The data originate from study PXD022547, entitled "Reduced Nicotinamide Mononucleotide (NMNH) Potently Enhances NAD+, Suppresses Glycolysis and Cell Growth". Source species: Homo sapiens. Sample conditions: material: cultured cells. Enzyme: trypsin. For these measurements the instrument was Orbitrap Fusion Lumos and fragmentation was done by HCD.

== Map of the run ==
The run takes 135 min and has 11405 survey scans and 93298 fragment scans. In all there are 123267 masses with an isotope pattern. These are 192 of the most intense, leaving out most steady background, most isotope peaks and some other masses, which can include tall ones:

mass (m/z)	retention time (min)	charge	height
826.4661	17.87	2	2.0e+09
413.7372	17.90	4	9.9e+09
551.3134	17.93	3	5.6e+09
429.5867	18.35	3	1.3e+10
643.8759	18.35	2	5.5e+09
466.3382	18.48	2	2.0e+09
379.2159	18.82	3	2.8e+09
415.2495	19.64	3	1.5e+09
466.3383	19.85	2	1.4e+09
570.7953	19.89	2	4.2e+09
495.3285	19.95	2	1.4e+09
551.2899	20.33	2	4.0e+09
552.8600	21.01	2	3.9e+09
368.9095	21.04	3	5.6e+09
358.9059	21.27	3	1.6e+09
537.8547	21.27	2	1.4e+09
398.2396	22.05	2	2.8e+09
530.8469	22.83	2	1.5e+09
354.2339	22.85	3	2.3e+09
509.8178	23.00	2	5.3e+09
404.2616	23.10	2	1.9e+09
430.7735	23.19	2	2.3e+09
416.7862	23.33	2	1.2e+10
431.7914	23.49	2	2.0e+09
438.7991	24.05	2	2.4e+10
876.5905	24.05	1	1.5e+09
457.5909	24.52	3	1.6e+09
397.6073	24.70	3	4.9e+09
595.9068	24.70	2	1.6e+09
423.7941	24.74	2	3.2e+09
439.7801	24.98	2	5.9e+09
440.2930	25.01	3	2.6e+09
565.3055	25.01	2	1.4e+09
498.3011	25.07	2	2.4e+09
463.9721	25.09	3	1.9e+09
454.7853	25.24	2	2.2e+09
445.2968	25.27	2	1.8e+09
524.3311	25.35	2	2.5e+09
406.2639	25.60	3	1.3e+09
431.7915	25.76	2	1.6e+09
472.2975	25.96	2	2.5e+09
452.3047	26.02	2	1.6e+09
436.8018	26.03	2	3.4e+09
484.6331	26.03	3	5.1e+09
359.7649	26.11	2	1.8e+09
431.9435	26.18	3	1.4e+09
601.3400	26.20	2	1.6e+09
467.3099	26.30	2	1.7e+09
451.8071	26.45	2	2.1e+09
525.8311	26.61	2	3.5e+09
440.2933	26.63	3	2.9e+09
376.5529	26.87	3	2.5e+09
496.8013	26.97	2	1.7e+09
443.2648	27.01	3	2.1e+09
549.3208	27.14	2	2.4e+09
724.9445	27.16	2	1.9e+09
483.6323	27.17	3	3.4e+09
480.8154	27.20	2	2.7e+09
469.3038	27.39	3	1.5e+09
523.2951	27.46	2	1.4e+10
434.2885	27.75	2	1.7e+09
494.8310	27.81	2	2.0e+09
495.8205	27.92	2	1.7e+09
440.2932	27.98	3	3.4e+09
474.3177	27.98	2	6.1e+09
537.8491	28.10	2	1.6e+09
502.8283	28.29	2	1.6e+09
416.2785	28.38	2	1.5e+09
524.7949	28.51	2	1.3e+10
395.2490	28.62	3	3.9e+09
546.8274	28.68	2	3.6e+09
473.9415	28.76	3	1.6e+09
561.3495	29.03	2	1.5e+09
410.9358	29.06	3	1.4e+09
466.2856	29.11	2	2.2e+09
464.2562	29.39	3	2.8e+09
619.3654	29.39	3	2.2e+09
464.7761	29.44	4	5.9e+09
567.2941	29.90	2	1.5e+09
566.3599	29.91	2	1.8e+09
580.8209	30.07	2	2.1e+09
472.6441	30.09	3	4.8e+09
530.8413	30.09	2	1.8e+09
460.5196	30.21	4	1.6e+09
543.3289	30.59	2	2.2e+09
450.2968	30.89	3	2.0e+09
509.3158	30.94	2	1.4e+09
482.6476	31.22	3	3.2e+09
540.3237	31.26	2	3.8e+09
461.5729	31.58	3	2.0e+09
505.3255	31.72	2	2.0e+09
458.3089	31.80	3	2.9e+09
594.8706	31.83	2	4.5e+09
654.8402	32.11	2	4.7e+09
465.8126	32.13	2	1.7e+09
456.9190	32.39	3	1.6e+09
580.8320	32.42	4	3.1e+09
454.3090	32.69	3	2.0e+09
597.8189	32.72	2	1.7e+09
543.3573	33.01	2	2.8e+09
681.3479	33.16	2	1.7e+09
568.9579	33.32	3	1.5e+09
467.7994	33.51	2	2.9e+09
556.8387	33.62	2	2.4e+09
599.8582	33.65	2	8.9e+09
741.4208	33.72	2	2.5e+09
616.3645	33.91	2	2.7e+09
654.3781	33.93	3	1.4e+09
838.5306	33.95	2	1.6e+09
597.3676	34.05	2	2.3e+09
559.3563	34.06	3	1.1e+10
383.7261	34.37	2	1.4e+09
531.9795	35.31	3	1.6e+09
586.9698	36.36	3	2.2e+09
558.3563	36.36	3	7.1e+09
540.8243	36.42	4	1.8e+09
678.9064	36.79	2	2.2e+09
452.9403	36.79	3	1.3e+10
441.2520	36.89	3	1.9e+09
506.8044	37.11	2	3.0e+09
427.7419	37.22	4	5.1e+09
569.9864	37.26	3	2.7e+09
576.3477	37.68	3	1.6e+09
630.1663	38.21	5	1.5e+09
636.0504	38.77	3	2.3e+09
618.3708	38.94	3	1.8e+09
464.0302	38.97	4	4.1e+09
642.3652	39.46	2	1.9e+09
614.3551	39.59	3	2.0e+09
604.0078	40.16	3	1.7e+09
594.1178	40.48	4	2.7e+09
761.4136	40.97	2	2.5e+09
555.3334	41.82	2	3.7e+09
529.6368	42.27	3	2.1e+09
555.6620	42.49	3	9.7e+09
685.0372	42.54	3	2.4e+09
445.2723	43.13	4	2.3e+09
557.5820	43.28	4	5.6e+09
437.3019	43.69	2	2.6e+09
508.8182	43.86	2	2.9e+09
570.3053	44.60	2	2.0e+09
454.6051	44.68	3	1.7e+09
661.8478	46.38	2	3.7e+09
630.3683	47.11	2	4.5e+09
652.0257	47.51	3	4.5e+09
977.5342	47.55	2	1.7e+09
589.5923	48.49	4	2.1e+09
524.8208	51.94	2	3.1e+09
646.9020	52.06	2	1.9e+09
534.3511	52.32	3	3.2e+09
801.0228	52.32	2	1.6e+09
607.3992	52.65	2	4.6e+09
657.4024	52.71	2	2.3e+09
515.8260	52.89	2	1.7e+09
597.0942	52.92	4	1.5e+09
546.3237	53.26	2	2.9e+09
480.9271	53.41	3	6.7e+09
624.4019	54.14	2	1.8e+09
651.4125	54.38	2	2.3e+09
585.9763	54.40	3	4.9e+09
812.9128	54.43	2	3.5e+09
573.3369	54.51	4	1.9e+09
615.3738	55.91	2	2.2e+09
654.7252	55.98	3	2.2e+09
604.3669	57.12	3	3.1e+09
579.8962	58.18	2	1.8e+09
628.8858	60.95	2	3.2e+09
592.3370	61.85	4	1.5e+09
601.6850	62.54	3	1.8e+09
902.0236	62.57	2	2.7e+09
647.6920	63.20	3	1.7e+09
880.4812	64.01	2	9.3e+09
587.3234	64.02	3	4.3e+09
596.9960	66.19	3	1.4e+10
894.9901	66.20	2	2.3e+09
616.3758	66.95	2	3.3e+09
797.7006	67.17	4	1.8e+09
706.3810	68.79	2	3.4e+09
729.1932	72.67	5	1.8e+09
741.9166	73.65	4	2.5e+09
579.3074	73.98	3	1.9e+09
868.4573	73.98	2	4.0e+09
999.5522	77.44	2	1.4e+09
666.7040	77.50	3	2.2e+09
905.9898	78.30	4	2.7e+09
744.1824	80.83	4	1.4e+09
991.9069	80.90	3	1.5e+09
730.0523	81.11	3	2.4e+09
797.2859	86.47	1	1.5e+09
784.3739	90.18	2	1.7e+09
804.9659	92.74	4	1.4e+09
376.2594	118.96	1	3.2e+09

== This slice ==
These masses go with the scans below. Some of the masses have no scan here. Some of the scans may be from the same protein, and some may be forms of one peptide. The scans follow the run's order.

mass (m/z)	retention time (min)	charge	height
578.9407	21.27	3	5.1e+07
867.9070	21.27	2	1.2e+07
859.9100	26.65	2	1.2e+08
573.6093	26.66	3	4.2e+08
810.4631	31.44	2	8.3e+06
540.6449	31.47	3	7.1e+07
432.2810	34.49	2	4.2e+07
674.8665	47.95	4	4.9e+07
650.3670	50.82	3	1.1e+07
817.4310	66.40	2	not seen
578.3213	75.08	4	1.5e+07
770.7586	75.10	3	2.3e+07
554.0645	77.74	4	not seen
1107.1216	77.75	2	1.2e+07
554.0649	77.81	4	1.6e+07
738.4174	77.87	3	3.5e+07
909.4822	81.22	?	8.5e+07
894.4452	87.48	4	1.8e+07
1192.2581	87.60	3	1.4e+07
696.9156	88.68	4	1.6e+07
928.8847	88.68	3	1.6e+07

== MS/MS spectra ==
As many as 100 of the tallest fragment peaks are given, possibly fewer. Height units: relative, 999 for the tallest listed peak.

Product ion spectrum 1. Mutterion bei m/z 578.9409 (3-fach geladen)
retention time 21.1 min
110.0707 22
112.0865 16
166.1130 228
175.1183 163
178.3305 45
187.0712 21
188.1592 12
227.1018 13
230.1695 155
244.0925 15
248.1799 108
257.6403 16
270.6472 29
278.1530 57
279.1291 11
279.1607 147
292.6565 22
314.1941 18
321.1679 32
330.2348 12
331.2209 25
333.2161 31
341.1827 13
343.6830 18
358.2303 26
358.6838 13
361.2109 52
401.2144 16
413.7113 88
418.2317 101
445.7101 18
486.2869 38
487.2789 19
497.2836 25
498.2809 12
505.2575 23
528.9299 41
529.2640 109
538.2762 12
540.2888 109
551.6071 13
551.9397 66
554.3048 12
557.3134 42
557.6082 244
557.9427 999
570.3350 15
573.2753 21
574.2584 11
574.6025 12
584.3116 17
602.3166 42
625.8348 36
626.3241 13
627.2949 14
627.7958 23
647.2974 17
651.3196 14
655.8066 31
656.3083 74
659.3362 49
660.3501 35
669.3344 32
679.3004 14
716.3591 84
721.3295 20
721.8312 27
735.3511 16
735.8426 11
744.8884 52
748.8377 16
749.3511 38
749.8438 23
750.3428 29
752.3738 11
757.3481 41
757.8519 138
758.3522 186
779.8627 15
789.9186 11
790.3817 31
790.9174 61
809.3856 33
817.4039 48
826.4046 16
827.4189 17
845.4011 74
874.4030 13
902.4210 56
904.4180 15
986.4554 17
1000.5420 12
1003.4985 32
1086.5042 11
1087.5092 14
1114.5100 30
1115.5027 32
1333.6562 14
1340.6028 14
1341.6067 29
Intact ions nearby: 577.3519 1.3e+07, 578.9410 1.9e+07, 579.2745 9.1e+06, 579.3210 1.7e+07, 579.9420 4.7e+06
Annotation: 175.1183 = y1 +R, 331.2209 = y2 +R, 166.1130 = y2++, 557.3134 = y4 +PE, 279.1607 = y4++, 343.6830 = y5++ +E, 445.7101 = y7++ +GM(ox), 361.2109 = b1 +(tmt)-M, 418.2317 = b2 +G, 602.3166 = b4 +PS, 659.3362 = b5 +G, 716.3591 = b6 +G, 845.4011 = b7 +E, 902.4210 = b8 +G, 314.1941 = y2-NH3, 540.2888 = y4-NH3, 270.6472 = y4-NH3++, 669.3344 = y5-NH3, 413.7113 = y7-CH4SO++, 1340.6028 = b12-CH4SO, 333.2161 = a1, 817.4039 = a7, 557.6082 = precursor-CH4SO+++, 244.0925 = internal-GGE, 112.0865 = immonium R-NH3, 230.1695 = whole tag
Rank 1: (tmt)-MGPSGGEGM(ox)EPERR (prob. 0.99)

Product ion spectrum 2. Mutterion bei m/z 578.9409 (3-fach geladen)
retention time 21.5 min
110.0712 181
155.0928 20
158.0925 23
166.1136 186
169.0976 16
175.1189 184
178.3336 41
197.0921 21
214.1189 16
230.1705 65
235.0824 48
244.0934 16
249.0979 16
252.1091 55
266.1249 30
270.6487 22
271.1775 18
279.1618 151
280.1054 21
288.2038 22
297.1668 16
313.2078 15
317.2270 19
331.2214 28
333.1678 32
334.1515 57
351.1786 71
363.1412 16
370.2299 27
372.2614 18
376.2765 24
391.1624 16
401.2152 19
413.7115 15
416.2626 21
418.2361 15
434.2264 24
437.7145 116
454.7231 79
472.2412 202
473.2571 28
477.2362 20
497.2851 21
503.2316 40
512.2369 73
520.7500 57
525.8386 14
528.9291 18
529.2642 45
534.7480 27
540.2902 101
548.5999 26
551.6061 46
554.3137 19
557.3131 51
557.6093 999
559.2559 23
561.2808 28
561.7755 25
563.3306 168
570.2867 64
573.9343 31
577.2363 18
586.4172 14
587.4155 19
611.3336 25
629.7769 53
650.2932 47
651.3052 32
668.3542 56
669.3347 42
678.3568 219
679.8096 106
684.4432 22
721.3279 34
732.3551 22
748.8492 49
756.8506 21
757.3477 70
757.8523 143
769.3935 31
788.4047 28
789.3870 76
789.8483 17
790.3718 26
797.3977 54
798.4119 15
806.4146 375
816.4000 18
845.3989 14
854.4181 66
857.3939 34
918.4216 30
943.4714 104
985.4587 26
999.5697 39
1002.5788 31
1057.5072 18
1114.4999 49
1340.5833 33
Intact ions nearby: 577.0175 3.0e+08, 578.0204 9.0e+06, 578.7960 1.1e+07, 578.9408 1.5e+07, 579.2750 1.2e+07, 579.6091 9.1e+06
The same precursor as scan 1 and at about the same time. A modification may sit on another residue here, which would move the fragments between the two sites. Recurring here: that scan's y1, y2, y2++, y4 and y4++.
Annotation: 175.1189 = y1 +R, 331.2214 = y2 +R, 166.1136 = y2++, 557.3131 = y4 +PE, 279.1618 = y4++, 437.7145 = y7++ +GME, 559.2559 = y10++ +GGE, 651.3052 = y12++ +PS, 679.8096 = y13++ +G, 434.2264 = b2 +(tmt)-M(ox)G, 732.3551 = b6, 918.4216 = b8 +EG, 158.0925 = y1-NH3, 313.2078 = y2-H2O, 540.2902 = y4-NH3, 270.6487 = y4-NH3++, 668.3542 = y5-H2O, 669.3347 = y5-NH3, 857.3939 = y7-NH3, 985.4587 = y8-H2O, 370.2299 = b2-CH4SO, 554.3137 = b4-CH4SO, 611.3336 = b5-CH4SO, 797.3977 = b7-CH4SO, 854.4181 = b8-CH4SO, 1114.4999 = b10-CH4SO, 557.6093 = precursor-CH4SO+++, 244.0934 = internal-GGE, 230.1705 = whole tag
Rank 1: (tmt)-M(ox)GPSGGEGMEPERR (prob. 0.99)

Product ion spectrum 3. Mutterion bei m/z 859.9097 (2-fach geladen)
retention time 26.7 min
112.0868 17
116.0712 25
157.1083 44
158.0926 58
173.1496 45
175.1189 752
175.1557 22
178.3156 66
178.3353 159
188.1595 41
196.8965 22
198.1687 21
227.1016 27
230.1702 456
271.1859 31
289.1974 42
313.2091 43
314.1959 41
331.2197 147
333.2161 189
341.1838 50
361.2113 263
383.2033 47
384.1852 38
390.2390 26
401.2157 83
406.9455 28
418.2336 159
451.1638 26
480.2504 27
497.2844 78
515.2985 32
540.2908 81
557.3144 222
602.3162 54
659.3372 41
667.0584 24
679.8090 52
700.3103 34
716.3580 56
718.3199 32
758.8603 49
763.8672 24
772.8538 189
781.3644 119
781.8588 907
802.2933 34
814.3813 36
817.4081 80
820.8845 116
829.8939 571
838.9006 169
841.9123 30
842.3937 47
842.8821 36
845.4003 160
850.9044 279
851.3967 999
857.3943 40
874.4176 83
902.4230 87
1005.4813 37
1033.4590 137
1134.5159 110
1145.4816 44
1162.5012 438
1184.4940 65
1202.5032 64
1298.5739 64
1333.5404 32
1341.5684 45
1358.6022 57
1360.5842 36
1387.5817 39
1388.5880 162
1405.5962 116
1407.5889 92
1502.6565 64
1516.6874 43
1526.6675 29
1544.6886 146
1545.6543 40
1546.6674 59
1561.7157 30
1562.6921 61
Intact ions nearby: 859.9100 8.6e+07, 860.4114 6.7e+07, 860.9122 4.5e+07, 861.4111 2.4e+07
Compared with scan 1, this peptide measures about 16.00 Da lighter. Shared peaks include scan 1's b4, b5, b6, b7, b8, y1, y2 and y4.
Annotation: 175.1189 = y1 +R, 331.2197 = y2 +R, 557.3144 = y4 +PE, 874.4176 = y7 +GME, 1358.6022 = y13, 679.8090 = y13++, 361.2113 = b1 +(tmt)-M, 418.2336 = b2 +G, 602.3162 = b4 +PS, 659.3372 = b5 +G, 716.3580 = b6 +G, 845.4003 = b7 +E, 902.4230 = b8 +G, 1033.4590 = b9 +M, 1162.5012 = b10 +E, 1388.5880 = b12 +PE, 1544.6886 = b13 +R, 772.8538 = b13++, 157.1083 = y1-H2O, 158.0926 = y1-NH3, 313.2091 = y2-H2O, 314.1959 = y2-NH3, 540.2908 = y4-NH3, 857.3943 = y7-NH3, 333.2161 = a1, 390.2390 = a2, 817.4081 = a7, 1134.5159 = a10, 850.9044 = precursor-H2O++, 851.3967 = precursor-NH3++, 227.1016 = internal-EP, 383.2033 = internal-PER, 112.0868 = immonium R-NH3, 230.1702 = whole tag
Rank 1: (tmt)-MGPSGGEGMEPERR (prob. 0.99)

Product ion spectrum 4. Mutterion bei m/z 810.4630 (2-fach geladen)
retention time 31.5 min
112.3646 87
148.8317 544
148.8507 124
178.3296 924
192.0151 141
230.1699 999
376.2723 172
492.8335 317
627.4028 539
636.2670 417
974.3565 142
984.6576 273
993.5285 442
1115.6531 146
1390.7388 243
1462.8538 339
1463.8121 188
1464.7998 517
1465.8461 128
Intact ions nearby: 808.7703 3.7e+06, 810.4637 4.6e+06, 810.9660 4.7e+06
Annotation: 376.2723 = y1 +K(tmt), 627.4028 = y4 +PGP, 984.6576 = y5 +K(tmt), 492.8335 = y5++, 636.2670 = b3 +(tmt)-C(cam)MD, 993.5285 = b4 +K(tmt), 230.1699 = whole tag
Rank 1: (tmt)-C(cam)MDK(tmt)PGPK(tmt) (prob. 0.90)

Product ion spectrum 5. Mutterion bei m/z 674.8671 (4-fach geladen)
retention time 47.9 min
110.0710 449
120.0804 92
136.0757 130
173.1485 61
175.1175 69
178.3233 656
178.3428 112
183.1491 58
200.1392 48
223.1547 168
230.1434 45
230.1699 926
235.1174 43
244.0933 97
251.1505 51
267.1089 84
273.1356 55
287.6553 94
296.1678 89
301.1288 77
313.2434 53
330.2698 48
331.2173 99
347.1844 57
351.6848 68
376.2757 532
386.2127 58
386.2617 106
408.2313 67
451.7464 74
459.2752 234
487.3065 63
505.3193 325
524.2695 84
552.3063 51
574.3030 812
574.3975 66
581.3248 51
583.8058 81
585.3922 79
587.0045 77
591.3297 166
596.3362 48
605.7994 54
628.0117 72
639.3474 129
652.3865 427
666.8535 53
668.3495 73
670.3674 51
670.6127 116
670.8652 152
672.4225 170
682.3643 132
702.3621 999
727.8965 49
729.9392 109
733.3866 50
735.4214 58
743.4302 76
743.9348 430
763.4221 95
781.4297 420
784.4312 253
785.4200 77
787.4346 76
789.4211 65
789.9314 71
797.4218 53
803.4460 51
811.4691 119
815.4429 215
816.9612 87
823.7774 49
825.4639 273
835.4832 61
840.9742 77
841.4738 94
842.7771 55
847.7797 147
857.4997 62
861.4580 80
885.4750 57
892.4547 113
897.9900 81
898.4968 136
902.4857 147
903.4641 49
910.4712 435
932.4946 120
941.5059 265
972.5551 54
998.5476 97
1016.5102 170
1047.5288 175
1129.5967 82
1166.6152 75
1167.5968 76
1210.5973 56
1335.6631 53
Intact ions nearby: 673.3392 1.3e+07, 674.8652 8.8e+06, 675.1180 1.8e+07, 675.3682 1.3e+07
Annotation: 376.2757 = y1 +K(tmt), 505.3193 = y2 +E, 652.3865 = y3 +F, 781.4297 = y4 +E, 910.4712 = y5 +E, 1047.5288 = y6 +H, 524.2695 = y6++, 1210.5973 = y7 +Y, 605.7994 = y7++, 784.4312 = y8++ +K(tmt), 840.9742 = y9++ +I, 897.9900 = y10++ +N, 941.5059 = y11++ +S, 628.0117 = y11+++, 789.4211 = y15+++, 331.2173 = b1 +(tmt)-T, 459.2752 = b2 +Q, 574.3030 = b3 +D, 702.3621 = b4 +Q, 815.4429 = b5 +I, 902.4857 = b6 +S, 1016.5102 = b7 +N, 1129.5967 = b8 +I, 743.9348 = b9++ +K(tmt), 825.4639 = b10++ +Y, 596.3362 = b11+++ +H, 639.3474 = b12+++ +E, 682.3643 = b13+++ +E, 487.3065 = y2-H2O, 763.4221 = y4-H2O, 892.4547 = y5-H2O, 932.4946 = y11-H2O++, 735.4214 = b9-NH3++, 816.9612 = b10-NH3++, 885.4750 = b11-NH3++, 670.3674 = precursor-H2O++++, 670.6127 = precursor-NH3++++, 244.0933 = internal-QD, 267.1089 = internal-HE, 273.1356 = internal-YH-CO, 301.1288 = internal-YH, 585.3922 = internal-NIK(tmt), 672.4225 = internal-SNIK(tmt), 787.4346 = internal-K(tmt)YHE, 110.0710 = immonium H, 120.0804 = immonium F, 136.0757 = immonium Y, 230.1699 = whole tag, 670.8652 = precursor-NH3++++ M+1, 841.4738 = y9++ M+1, 898.4968 = y10++ M+1
Rank 1: (tmt)-TQDQISNIK(tmt)YHEEFEK(tmt) (prob. 0.99)

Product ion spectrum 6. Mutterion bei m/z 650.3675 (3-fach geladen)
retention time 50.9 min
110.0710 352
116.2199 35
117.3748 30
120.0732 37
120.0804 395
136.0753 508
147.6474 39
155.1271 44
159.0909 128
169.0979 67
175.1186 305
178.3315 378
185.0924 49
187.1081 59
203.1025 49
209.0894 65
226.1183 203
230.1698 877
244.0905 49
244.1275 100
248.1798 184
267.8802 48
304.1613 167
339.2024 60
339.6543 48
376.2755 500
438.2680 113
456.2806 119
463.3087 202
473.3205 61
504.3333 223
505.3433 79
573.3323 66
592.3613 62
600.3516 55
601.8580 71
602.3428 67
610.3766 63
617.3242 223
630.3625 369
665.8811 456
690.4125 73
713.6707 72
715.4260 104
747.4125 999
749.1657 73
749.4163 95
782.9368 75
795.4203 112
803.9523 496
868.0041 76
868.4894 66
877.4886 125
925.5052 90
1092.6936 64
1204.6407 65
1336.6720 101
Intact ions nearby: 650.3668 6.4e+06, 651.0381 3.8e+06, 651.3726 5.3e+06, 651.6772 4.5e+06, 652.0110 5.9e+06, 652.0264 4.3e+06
Annotation: nothing assigned
Rank 1: unknown

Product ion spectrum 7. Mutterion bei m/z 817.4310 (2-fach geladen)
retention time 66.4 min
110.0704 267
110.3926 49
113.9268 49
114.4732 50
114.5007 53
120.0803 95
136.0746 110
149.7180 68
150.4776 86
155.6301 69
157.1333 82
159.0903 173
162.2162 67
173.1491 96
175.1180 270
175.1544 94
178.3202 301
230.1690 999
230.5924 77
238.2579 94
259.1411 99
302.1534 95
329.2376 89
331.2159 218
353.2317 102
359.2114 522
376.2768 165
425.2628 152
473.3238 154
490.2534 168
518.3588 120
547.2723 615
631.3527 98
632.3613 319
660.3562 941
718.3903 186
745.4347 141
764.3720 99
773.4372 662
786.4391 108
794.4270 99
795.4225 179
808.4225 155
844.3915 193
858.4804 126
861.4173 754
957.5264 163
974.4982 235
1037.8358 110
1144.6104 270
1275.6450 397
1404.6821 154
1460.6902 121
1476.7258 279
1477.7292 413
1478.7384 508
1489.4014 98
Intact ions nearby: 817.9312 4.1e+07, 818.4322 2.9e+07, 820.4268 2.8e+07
Annotation: 175.1180 = y1 +R, 764.3720 = y7, 861.4173 = y8 +P, 974.4982 = y9 +I, 1144.6104 = y11 +GI, 1275.6450 = y12 +M, 359.2114 = b1 +(tmt)-E, 490.2534 = b2 +M, 547.2723 = b3 +G, 660.3562 = b4 +I, 773.4372 = b5 +I, 957.5264 = b7 +PS, 259.1411 = y2-NH3, 844.3915 = y8-NH3, 331.2159 = a1, 632.3613 = a4, 808.4225 = precursor-H2O++, 302.1534 = internal-MGI, 159.0903 = immonium W, 230.1690 = whole tag
Rank 1: (tmt)-EMGIIPSWGGTTR (prob. 0.99)

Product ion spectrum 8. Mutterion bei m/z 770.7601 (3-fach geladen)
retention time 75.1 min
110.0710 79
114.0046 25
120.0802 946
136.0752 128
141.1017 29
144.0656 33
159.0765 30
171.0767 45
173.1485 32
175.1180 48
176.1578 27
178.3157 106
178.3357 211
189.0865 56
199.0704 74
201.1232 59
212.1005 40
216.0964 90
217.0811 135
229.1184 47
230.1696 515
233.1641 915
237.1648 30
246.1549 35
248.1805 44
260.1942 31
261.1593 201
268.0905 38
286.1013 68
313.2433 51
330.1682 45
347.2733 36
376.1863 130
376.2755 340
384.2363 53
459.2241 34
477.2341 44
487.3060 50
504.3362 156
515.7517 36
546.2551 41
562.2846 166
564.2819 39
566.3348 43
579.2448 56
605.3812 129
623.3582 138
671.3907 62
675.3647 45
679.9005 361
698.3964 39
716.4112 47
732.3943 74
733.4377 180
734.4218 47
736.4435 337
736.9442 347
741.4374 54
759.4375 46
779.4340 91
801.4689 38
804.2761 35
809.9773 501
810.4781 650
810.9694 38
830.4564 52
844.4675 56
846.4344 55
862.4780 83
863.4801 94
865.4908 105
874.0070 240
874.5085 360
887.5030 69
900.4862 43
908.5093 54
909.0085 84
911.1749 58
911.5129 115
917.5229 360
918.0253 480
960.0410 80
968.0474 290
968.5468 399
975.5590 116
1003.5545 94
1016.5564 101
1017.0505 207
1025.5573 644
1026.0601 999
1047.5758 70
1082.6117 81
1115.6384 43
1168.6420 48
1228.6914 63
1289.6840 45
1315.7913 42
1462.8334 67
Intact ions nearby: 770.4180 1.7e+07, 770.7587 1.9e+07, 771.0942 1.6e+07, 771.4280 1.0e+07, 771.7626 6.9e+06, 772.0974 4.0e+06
Annotation: 376.2755 = y1 +K(tmt), 504.3362 = y2 +Q, 605.3812 = y3 +T, 733.4377 = y4 +Q, 862.4780 = y5 +E, 975.5590 = y6 +L, 566.3348 = y7++ +R, 623.3582 = y8++ +N, 679.9005 = y9++ +L, 736.4435 = y10++ +I, 809.9773 = y11++ +F, 874.0070 = y12++ +Q, 917.5229 = y13++ +S, 968.0474 = y14++ +T, 1025.5573 = y15++ +D, 261.1593 = b2 +FI, 376.1863 = b3 +D, 477.2341 = b4 +T, 487.3060 = y2-NH3, 716.4112 = y4-NH3, 844.4675 = y5-H2O, 1228.6914 = y8-NH3, 671.3907 = y9-NH3++, 801.4689 = y11-NH3++, 865.4908 = y12-NH3++, 908.5093 = y13-H2O++, 909.0085 = y13-NH3++, 1016.5564 = y15-H2O++, 1017.0505 = y15-NH3++, 459.2241 = b4-H2O, 546.2551 = b5-H2O, 233.1641 = a2, 171.0767 = internal-TS-H2O, 189.0865 = internal-TS, 199.0704 = internal-DT-H2O, 201.1232 = internal-ID-CO, 216.0964 = internal-SQ, 217.0811 = internal-DT, 229.1184 = internal-ID, 330.1682 = internal-IDT, 384.2363 = internal-LNR, 120.0802 = immonium F, 230.1696 = whole tag, 736.9442 = y10++ M+1, 810.4781 = y11++ M+1, 874.5085 = y12++ M+1, 918.0253 = y13++ M+1, 968.5468 = y14++ M+1, 1026.0601 = y15++ M+1
Rank 1: FIDTSQFILNRLEQTQK(tmt) (prob. 0.99)

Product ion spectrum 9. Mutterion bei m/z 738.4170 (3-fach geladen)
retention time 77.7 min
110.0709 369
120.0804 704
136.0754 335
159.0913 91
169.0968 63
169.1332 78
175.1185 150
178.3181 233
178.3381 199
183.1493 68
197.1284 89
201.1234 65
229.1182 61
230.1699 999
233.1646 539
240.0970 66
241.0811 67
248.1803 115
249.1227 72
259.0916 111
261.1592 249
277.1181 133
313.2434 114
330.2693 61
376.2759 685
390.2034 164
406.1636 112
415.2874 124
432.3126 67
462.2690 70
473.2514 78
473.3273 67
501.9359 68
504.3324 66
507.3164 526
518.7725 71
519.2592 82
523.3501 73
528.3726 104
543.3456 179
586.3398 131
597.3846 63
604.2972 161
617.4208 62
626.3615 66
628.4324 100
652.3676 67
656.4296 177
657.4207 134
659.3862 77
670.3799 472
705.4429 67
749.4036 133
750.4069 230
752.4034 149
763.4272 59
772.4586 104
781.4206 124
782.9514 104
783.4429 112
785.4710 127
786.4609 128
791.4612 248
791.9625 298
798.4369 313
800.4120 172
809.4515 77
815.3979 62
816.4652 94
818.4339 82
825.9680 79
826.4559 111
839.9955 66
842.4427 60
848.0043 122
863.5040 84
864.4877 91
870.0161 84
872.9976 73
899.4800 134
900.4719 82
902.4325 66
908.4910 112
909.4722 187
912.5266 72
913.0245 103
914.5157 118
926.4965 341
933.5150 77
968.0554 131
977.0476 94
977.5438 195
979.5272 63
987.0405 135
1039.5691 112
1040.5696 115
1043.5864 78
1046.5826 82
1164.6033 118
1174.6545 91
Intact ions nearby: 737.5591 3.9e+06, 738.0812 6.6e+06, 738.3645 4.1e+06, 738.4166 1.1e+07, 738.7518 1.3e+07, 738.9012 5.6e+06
Annotation: 376.2759 = y1 +K(tmt), 507.3164 = y2 +M, 670.3799 = y3 +Y, 798.4369 = y4 +Q, 926.4965 = y5 +Q, 791.4612 = y9++, 848.0043 = y10++ +L, 912.5266 = y11++ +E, 977.0476 = y12++ +E, 261.1592 = b2 +LF, 390.2034 = b3 +E, 652.3676 = y3-H2O, 909.4722 = y5-NH3, 782.9514 = y9-NH3++, 763.4272 = b11-H2O++, 233.1646 = a2, 406.1636 = internal-FEE, 528.3726 = internal-LGK(tmt), 543.3456 = internal-GK(tmt)Q, 656.4296 = internal-LGK(tmt)Q, 120.0804 = immonium F, 136.0754 = immonium Y, 230.1699 = whole tag, 791.9625 = y9++ M+1, 913.0245 = y11++ M+1, 977.5438 = y12++ M+1
Rank 1: LFEELGK(tmt)QIQQYMK(tmt) (prob. 0.99)

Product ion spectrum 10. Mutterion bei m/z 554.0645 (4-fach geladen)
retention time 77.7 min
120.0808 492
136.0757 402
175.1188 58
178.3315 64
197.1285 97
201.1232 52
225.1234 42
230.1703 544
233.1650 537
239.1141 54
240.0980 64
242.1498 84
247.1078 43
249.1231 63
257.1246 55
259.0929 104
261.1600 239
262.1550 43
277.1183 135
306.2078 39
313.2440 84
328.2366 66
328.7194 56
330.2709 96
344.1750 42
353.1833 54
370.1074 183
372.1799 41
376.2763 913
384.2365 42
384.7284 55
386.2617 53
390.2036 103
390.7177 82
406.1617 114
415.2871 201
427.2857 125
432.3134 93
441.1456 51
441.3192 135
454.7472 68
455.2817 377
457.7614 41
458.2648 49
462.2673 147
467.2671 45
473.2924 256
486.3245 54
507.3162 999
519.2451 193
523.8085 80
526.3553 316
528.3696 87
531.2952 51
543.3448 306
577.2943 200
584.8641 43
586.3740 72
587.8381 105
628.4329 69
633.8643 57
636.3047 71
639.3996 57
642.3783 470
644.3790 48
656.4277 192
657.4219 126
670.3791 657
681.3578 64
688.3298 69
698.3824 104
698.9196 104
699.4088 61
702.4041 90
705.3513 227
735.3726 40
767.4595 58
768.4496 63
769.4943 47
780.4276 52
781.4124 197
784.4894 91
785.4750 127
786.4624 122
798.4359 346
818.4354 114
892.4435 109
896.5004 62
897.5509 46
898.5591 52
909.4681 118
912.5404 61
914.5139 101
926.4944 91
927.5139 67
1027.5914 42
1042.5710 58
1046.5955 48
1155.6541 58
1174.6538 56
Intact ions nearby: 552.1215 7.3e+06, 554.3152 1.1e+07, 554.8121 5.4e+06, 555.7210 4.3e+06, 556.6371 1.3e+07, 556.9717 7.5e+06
Same neutral mass as scan 9, in a different charge state and at about the same time. Recurring here: that scan's b2, b3, y1, y2, y3, y4 and y5.
Annotation: 376.2763 = y1 +K(tmt), 507.3162 = y2 +M, 670.3791 = y3 +Y, 798.4359 = y4 +Q, 926.4944 = y5 +Q, 261.1600 = b2 +LF, 390.2036 = b3 +E, 519.2451 = b4 +E, 523.8085 = b7++ +LGK(tmt), 587.8381 = b8++ +Q, 644.3790 = b9++ +I, 780.4276 = y4-H2O, 781.4124 = y4-NH3, 909.4681 = y5-NH3, 699.4088 = b10-H2O++, 233.1650 = a2, 242.1498 = internal-QI, 249.1231 = internal-FE-CO, 257.1246 = internal-QQ, 259.0929 = internal-EE, 277.1183 = internal-FE, 406.1617 = internal-FEE, 415.2871 = internal-GK(tmt), 486.3245 = internal-K(tmt)Q, 528.3696 = internal-LGK(tmt), 543.3448 = internal-GK(tmt)Q, 656.4277 = internal-LGK(tmt)Q, 120.0808 = immonium F, 136.0757 = immonium Y, 230.1703 = whole tag
Rank 1: LFEELGK(tmt)QIQQYMK(tmt) (prob. 0.99)

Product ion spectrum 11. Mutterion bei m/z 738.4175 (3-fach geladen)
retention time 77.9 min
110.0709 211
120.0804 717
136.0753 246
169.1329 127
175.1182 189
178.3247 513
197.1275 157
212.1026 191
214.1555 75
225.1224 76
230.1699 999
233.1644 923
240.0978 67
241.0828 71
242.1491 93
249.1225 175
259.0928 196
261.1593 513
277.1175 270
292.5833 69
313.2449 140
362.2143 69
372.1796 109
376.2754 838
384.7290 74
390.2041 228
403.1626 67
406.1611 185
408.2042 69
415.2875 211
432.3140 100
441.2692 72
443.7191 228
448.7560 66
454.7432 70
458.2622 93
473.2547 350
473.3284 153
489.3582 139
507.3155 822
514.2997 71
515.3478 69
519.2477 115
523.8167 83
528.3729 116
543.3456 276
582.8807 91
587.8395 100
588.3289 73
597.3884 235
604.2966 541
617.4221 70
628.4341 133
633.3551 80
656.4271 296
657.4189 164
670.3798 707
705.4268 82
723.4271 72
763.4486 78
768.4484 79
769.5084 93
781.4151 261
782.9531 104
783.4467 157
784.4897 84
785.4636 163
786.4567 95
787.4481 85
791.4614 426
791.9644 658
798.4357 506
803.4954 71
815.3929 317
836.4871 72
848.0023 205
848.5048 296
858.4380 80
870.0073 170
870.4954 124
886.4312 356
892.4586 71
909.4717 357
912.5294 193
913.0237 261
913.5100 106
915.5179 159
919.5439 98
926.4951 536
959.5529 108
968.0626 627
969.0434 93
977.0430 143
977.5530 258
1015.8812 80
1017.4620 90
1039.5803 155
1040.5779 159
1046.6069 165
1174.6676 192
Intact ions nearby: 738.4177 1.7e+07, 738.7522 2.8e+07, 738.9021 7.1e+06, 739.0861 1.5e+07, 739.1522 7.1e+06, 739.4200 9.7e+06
The same precursor as scan 9 and at about the same time. Recurring here: that scan's y2, y3, y4, y5, y9++, y10++, y11++ and y12++.
Annotation: 376.2754 = y1 +K(tmt), 507.3155 = y2 +M, 670.3798 = y3 +Y, 798.4357 = y4 +Q, 926.4951 = y5 +Q, 1039.5803 = y6 +I, 791.4614 = y9++ +GK(tmt)Q, 848.0023 = y10++ +L, 912.5294 = y11++ +E, 977.0430 = y12++ +E, 261.1593 = b2 +LF, 390.2041 = b3 +E, 519.2477 = b4 +E, 1046.6069 = b7 +LGK(tmt), 1174.6676 = b8 +Q, 587.8395 = b8++, 781.4151 = y4-NH3, 909.4717 = y5-NH3, 782.9531 = y9-NH3++, 233.1644 = a2, 406.1611 = internal-FEE, 528.3729 = internal-LGK(tmt), 543.3456 = internal-GK(tmt)Q, 656.4271 = internal-LGK(tmt)Q, 120.0804 = immonium F, 136.0753 = immonium Y, 230.1699 = whole tag, 791.9644 = y9++ M+1, 848.5048 = y10++ M+1, 913.0237 = y11++ M+1, 977.5530 = y12++ M+1, 1040.5779 = y6 M+1
Rank 1: LFEELGK(tmt)QIQQYMK(tmt) (prob. 0.99)

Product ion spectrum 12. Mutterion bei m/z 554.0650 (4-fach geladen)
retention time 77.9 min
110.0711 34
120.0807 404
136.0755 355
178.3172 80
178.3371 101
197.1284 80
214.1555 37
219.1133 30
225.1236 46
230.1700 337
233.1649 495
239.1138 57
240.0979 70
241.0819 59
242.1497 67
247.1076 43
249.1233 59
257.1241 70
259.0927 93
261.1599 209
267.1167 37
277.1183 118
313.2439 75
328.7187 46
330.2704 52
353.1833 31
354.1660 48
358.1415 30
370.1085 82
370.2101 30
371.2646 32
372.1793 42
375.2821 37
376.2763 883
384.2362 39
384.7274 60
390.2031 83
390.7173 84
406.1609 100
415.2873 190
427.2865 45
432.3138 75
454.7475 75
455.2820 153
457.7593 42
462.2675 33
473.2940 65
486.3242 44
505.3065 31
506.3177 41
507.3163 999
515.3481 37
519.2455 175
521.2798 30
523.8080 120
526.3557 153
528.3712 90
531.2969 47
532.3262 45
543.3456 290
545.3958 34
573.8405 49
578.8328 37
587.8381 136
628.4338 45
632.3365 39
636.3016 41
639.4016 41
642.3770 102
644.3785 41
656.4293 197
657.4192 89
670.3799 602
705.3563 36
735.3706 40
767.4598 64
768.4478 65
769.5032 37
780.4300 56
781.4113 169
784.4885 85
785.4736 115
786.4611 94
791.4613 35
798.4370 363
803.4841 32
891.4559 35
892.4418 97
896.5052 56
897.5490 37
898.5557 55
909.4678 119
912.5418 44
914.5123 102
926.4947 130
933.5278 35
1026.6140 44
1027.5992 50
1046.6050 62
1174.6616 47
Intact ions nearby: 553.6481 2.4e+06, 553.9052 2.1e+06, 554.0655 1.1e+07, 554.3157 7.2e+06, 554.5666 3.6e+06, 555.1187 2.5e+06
The same neutral mass as scan 11, at another charge and at about the same time. The peaks in common include scan 11's b8, b8++, y1, y2, y3, y4, y5 and y9++.
Annotation: 376.2763 = y1 +K(tmt), 507.3163 = y2 +M, 670.3799 = y3 +Y, 798.4370 = y4 +Q, 926.4947 = y5 +Q, 791.4613 = y9++, 261.1599 = b2 +LF, 390.2031 = b3 +E, 519.2455 = b4 +E, 1046.6050 = b7 +LGK(tmt), 523.8080 = b7++, 1174.6616 = b8 +Q, 587.8381 = b8++, 644.3785 = b9++ +I, 780.4300 = y4-H2O, 781.4113 = y4-NH3, 909.4678 = y5-NH3, 578.8328 = b8-H2O++, 233.1649 = a2, 214.1555 = internal-QI-CO, 241.0819 = internal-EE-H2O, 242.1497 = internal-QI, 249.1233 = internal-FE-CO, 257.1241 = internal-QQ, 259.0927 = internal-EE, 277.1183 = internal-FE, 354.1660 = internal-EEL-H2O, 370.2101 = internal-QIQ, 372.1793 = internal-EEL, 406.1609 = internal-FEE, 415.2873 = internal-GK(tmt), 486.3242 = internal-K(tmt)Q, 528.3712 = internal-LGK(tmt), 543.3456 = internal-GK(tmt)Q, 656.4293 = internal-LGK(tmt)Q, 120.0807 = immonium F, 136.0755 = immonium Y, 230.1700 = whole tag
Rank 1: LFEELGK(tmt)QIQQYMK(tmt) (prob. 0.99)

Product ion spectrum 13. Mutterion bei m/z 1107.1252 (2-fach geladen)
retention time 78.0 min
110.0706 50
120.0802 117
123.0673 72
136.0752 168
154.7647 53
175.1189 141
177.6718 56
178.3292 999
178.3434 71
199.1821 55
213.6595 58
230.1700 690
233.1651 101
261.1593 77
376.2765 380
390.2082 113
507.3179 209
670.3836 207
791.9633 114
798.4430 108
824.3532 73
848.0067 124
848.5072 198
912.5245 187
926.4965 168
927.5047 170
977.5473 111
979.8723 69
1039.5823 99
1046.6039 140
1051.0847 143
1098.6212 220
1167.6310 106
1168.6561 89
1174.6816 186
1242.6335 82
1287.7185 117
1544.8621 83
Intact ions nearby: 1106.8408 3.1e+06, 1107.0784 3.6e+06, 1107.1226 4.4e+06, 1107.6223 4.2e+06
Same neutral mass as scan 12, in a different charge state and at about the same time. The peaks in common include that scan's b3, b7, b8, y1, y2, y3, y4 and y5.
Annotation: 376.2765 = y1 +K(tmt), 507.3179 = y2 +M, 670.3836 = y3 +Y, 798.4430 = y4 +Q, 926.4965 = y5 +Q, 1039.5823 = y6 +I, 1167.6310 = y7 +Q, 848.0067 = y10++ +LGK(tmt), 912.5245 = y11++ +E, 261.1593 = b2 +LF, 390.2082 = b3 +E, 1046.6039 = b7, 1174.6816 = b8 +Q, 233.1651 = a2, 1098.6212 = precursor-NH3++, 120.0802 = immonium F, 136.0752 = immonium Y, 230.1700 = whole tag, 848.5072 = y10++ M+1, 927.5047 = y5 M+1
Rank 1: LFEELGK(tmt)QIQQYMK(tmt) (prob. 0.99)

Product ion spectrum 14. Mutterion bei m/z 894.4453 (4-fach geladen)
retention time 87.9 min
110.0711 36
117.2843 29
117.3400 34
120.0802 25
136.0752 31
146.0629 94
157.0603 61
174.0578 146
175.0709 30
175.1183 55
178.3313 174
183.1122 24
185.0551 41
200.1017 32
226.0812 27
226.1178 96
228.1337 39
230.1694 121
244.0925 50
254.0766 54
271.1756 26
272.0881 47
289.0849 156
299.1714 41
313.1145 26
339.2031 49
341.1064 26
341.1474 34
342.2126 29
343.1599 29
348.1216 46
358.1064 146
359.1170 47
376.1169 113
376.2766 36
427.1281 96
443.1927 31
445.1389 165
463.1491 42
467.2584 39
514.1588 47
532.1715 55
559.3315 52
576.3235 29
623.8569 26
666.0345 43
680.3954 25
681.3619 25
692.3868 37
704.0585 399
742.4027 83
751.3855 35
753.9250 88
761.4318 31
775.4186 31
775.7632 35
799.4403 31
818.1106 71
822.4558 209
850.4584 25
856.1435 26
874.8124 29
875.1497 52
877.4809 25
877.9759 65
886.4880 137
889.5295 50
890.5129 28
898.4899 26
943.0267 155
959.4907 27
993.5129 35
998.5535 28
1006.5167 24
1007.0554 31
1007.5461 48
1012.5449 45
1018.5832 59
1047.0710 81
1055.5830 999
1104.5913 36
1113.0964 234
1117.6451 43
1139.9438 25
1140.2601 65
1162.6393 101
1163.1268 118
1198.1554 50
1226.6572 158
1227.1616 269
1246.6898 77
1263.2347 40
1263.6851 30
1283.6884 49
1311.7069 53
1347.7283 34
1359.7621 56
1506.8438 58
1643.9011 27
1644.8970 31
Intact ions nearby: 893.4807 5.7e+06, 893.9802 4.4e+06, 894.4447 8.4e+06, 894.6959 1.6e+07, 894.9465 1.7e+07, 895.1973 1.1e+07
Annotation: 175.1183 = y1 +R, 889.5295 = y5, 1018.5832 = y6 +E, 1117.6451 = y7 +V, 559.3315 = y7++, 1246.6898 = y8 +E, 623.8569 = y8++, 1359.7621 = y9 +I, 680.3954 = y9++, 1506.8438 = y10 +F, 753.9250 = y10++, 1643.9011 = y11 +H, 822.4558 = y11++, 886.4880 = y12++ +Q, 943.0267 = y13++ +L, 1007.0554 = y14++ +Q, 1055.5830 = y15++ +P, 704.0585 = y15+++, 1113.0964 = y16++ +D, 742.4027 = y16+++, 1162.6393 = y17++ +V, 775.4186 = y17+++, 1198.1554 = y18++ +A, 1226.6572 = y19++ +G, 818.1106 = y19+++, 1311.7069 = y21++ +GL, 874.8124 = y21+++, 898.4899 = y22+++ +A, 174.0578 = b1 +(ac)-M, 289.0849 = b2 +D, 376.1169 = b3 +S, 463.1491 = b4 +S, 877.4809 = y12-H2O++, 877.9759 = y12-NH3++, 998.5535 = y14-NH3++, 1047.0710 = y15-NH3++, 1104.5913 = y16-NH3++, 358.1064 = b3-H2O, 445.1389 = b4-H2O, 532.1715 = b5-H2O, 146.0629 = a1, 348.1216 = a3, 157.0603 = internal-SS-H2O, 175.0709 = internal-SS, 200.1017 = internal-AAG, 226.1178 = internal-PQ, 228.1337 = internal-GLG, 299.1714 = internal-AGLG, 339.2031 = internal-PQL, 341.1474 = internal-DPQ, 343.1599 = internal-GAVD, 467.2584 = internal-PQLQ, 751.3855 = internal-PQLQHF, 110.0711 = immonium H, 120.0802 = immonium F, 230.1694 = whole tag, 875.1497 = y21+++ M+1, 1227.1616 = y19++ M+1, 1644.8970 = y11 M+1
Rank 1: (ac)-MDSSSSSSAAGLGAVDPQLQHFIEVETQK(tmt)QR (prob. 0.99)

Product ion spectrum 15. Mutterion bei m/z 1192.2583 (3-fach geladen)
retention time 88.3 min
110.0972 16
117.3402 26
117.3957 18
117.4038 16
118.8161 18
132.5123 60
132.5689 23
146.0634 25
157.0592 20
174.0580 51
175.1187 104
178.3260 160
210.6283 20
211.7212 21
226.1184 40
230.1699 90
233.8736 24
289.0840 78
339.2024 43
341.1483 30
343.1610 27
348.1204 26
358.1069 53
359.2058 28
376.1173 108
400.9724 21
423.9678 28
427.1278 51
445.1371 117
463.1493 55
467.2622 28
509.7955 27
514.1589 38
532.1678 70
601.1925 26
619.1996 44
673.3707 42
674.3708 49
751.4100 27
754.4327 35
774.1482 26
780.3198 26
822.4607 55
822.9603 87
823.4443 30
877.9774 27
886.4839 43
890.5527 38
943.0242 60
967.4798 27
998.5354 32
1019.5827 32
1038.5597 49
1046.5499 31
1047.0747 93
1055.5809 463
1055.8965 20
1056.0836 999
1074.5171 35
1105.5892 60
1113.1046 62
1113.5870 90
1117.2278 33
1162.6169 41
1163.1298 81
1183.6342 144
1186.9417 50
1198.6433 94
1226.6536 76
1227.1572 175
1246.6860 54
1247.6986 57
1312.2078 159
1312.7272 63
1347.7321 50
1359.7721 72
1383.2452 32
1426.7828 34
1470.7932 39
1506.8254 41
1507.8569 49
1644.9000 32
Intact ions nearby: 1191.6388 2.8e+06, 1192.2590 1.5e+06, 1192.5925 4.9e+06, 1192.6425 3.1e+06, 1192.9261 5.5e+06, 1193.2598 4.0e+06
The same neutral mass as scan 14, at another charge and at about the same time. Recurring here: scan 14's y10, y11++, y12++, y13++, y15++, y16++, y17++ and y19++.
Annotation: 175.1187 = y1 +R, 509.7955 = y6++, 1246.6860 = y8 +EV, 1359.7721 = y9 +I, 1506.8254 = y10 +F, 822.4607 = y11++ +H, 886.4839 = y12++ +Q, 943.0242 = y13++ +L, 1055.5809 = y15++ +PQ, 1113.1046 = y16++ +D, 1162.6169 = y17++ +V, 1226.6536 = y19++ +GA, 174.0580 = b1 +(ac)-M, 289.0840 = b2 +D, 376.1173 = b3 +S, 463.1493 = b4 +S, 877.9774 = y12-NH3++, 998.5354 = y14-NH3++, 1047.0747 = y15-NH3++, 358.1069 = b3-H2O, 445.1371 = b4-H2O, 532.1678 = b5-H2O, 619.1996 = b6-H2O, 146.0634 = a1, 348.1204 = a3, 339.2024 = internal-PQL, 343.1610 = internal-GAVD, 467.2622 = internal-PQLQ, 230.1699 = whole tag, 822.9603 = y11++ M+1, 1056.0836 = y15++ M+1, 1227.1572 = y19++ M+1, 1247.6986 = y8 M+1
Rank 1: (ac)-MDSSSSSSAAGLGAVDPQLQHFIEVETQK(tmt)QR (prob. 0.99)

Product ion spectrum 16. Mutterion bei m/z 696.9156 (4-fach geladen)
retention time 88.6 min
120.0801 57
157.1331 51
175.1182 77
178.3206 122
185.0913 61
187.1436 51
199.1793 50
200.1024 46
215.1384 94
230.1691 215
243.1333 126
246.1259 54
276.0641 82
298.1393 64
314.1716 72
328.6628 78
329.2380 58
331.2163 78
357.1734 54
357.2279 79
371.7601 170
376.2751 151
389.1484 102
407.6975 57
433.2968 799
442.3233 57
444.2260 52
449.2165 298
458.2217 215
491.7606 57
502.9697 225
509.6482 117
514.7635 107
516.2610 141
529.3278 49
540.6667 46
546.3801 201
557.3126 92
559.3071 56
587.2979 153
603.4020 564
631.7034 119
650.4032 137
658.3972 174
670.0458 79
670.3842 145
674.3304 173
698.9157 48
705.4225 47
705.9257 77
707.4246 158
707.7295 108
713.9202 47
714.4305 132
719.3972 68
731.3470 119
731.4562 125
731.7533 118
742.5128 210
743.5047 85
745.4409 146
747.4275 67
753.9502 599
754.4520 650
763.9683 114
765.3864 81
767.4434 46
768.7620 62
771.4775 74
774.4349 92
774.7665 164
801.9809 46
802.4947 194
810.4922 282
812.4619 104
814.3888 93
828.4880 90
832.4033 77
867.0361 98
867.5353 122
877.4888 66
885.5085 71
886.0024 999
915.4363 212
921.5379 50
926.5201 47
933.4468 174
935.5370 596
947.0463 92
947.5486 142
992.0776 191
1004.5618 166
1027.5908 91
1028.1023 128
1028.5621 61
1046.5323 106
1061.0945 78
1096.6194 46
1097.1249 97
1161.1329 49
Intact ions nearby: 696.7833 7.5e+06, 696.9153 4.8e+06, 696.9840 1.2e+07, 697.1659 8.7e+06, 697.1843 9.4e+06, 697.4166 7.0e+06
Annotation: 376.2751 = y1 +K(tmt), 433.2968 = y2 +G, 546.3801 = y3 +I, 603.4020 = y4 +G, 731.4562 = y5 +Q, 802.4947 = y6 +A, 329.2380 = b1 +(tmt)-V, 442.3233 = b2 +I, 658.3972 = b4 +SE, 771.4775 = b5 +L, 650.4032 = b8++ +NGK(tmt), 707.4246 = b9++ +N, 763.9683 = b10++ +I, 828.4880 = b11++ +E, 886.0024 = b12++ +D, 935.5370 = b13++ +V, 992.0776 = b14++ +I, 1027.5908 = b15++ +A, 714.4305 = y5-NH3, 698.9157 = b9-NH3++, 877.4888 = b12-NH3++, 357.1734 = internal-ELN, 529.3278 = internal-NGK(tmt), 230.1691 = whole tag
Rank 1: (tmt)-VISELNGK(tmt)NIEDVIAQGIGK(tmt) (prob. 0.99)
Likely co-fragmented peptide: (tmt)-DGNASGTTLLEALDC(cam)ILPPTRPTDK(tmt)PLR, charge 5, m/z 696.78; its peaks: 175.1182 = y1, 516.2610 = b3, 587.2979 = b4, 674.3304 = b5, 731.3470 = b6, 742.5128 = y4, 832.4033 = b7, 933.4468 = b8, 1046.5323 = b9

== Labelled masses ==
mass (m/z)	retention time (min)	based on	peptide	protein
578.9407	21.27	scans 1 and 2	(tmt)-M(ox)GPSGGEGMEPERR	LASP1
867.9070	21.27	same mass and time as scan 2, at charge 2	(tmt)-M(ox)GPSGGEGMEPERR	LASP1
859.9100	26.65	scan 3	(tmt)-MGPSGGEGMEPERR	LASP1
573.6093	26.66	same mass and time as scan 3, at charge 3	(tmt)-MGPSGGEGMEPERR	LASP1
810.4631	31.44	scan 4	(tmt)-C(cam)MDK(tmt)PGPK(tmt)	TIMM8A
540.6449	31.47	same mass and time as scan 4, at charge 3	(tmt)-C(cam)MDK(tmt)PGPK(tmt)	TIMM8A
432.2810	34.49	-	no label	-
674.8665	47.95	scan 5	(tmt)-TQDQISNIK(tmt)YHEEFEK(tmt)	LASP1
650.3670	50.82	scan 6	no label	-
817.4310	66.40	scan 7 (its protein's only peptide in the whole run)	(tmt)-EMGIIPSWGGTTR	ECHDC1 (rests on one peptide)
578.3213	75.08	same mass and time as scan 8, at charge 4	FIDTSQFILNRLEQTQK(tmt)	TIMM8A
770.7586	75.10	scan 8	FIDTSQFILNRLEQTQK(tmt)	TIMM8A
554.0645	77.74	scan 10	LFEELGK(tmt)QIQQYMK(tmt)	HSPA4
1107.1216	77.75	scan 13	LFEELGK(tmt)QIQQYMK(tmt)	HSPA4
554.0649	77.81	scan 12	LFEELGK(tmt)QIQQYMK(tmt)	HSPA4
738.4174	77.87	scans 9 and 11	LFEELGK(tmt)QIQQYMK(tmt)	HSPA4
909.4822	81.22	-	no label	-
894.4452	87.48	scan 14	(ac)-MDSSSSSSAAGLGAVDPQLQHFIEVETQK(tmt)QR	TIMM8A
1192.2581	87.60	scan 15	(ac)-MDSSSSSSAAGLGAVDPQLQHFIEVETQK(tmt)QR	TIMM8A
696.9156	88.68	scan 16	(tmt)-VISELNGK(tmt)NIEDVIAQGIGK(tmt)	RPLP2
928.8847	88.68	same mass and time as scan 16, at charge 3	(tmt)-VISELNGK(tmt)NIEDVIAQGIGK(tmt)	RPLP2

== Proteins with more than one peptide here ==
- Scans 1, 2, 3 and 5: 2 peptides of LIM and SH3 domain protein 1 (LASP1, Q14847). These scans cover residues 113-128 and 131-144 of its 261 residues.
- Scans 4, 8, 14 and 15: 3 peptides of Mitochondrial import inner membrane translocase subunit Tim8 A (TIMM8A, O60220). These scans cover residues 1-31, 47-54 and 70-86 of its 97 residues.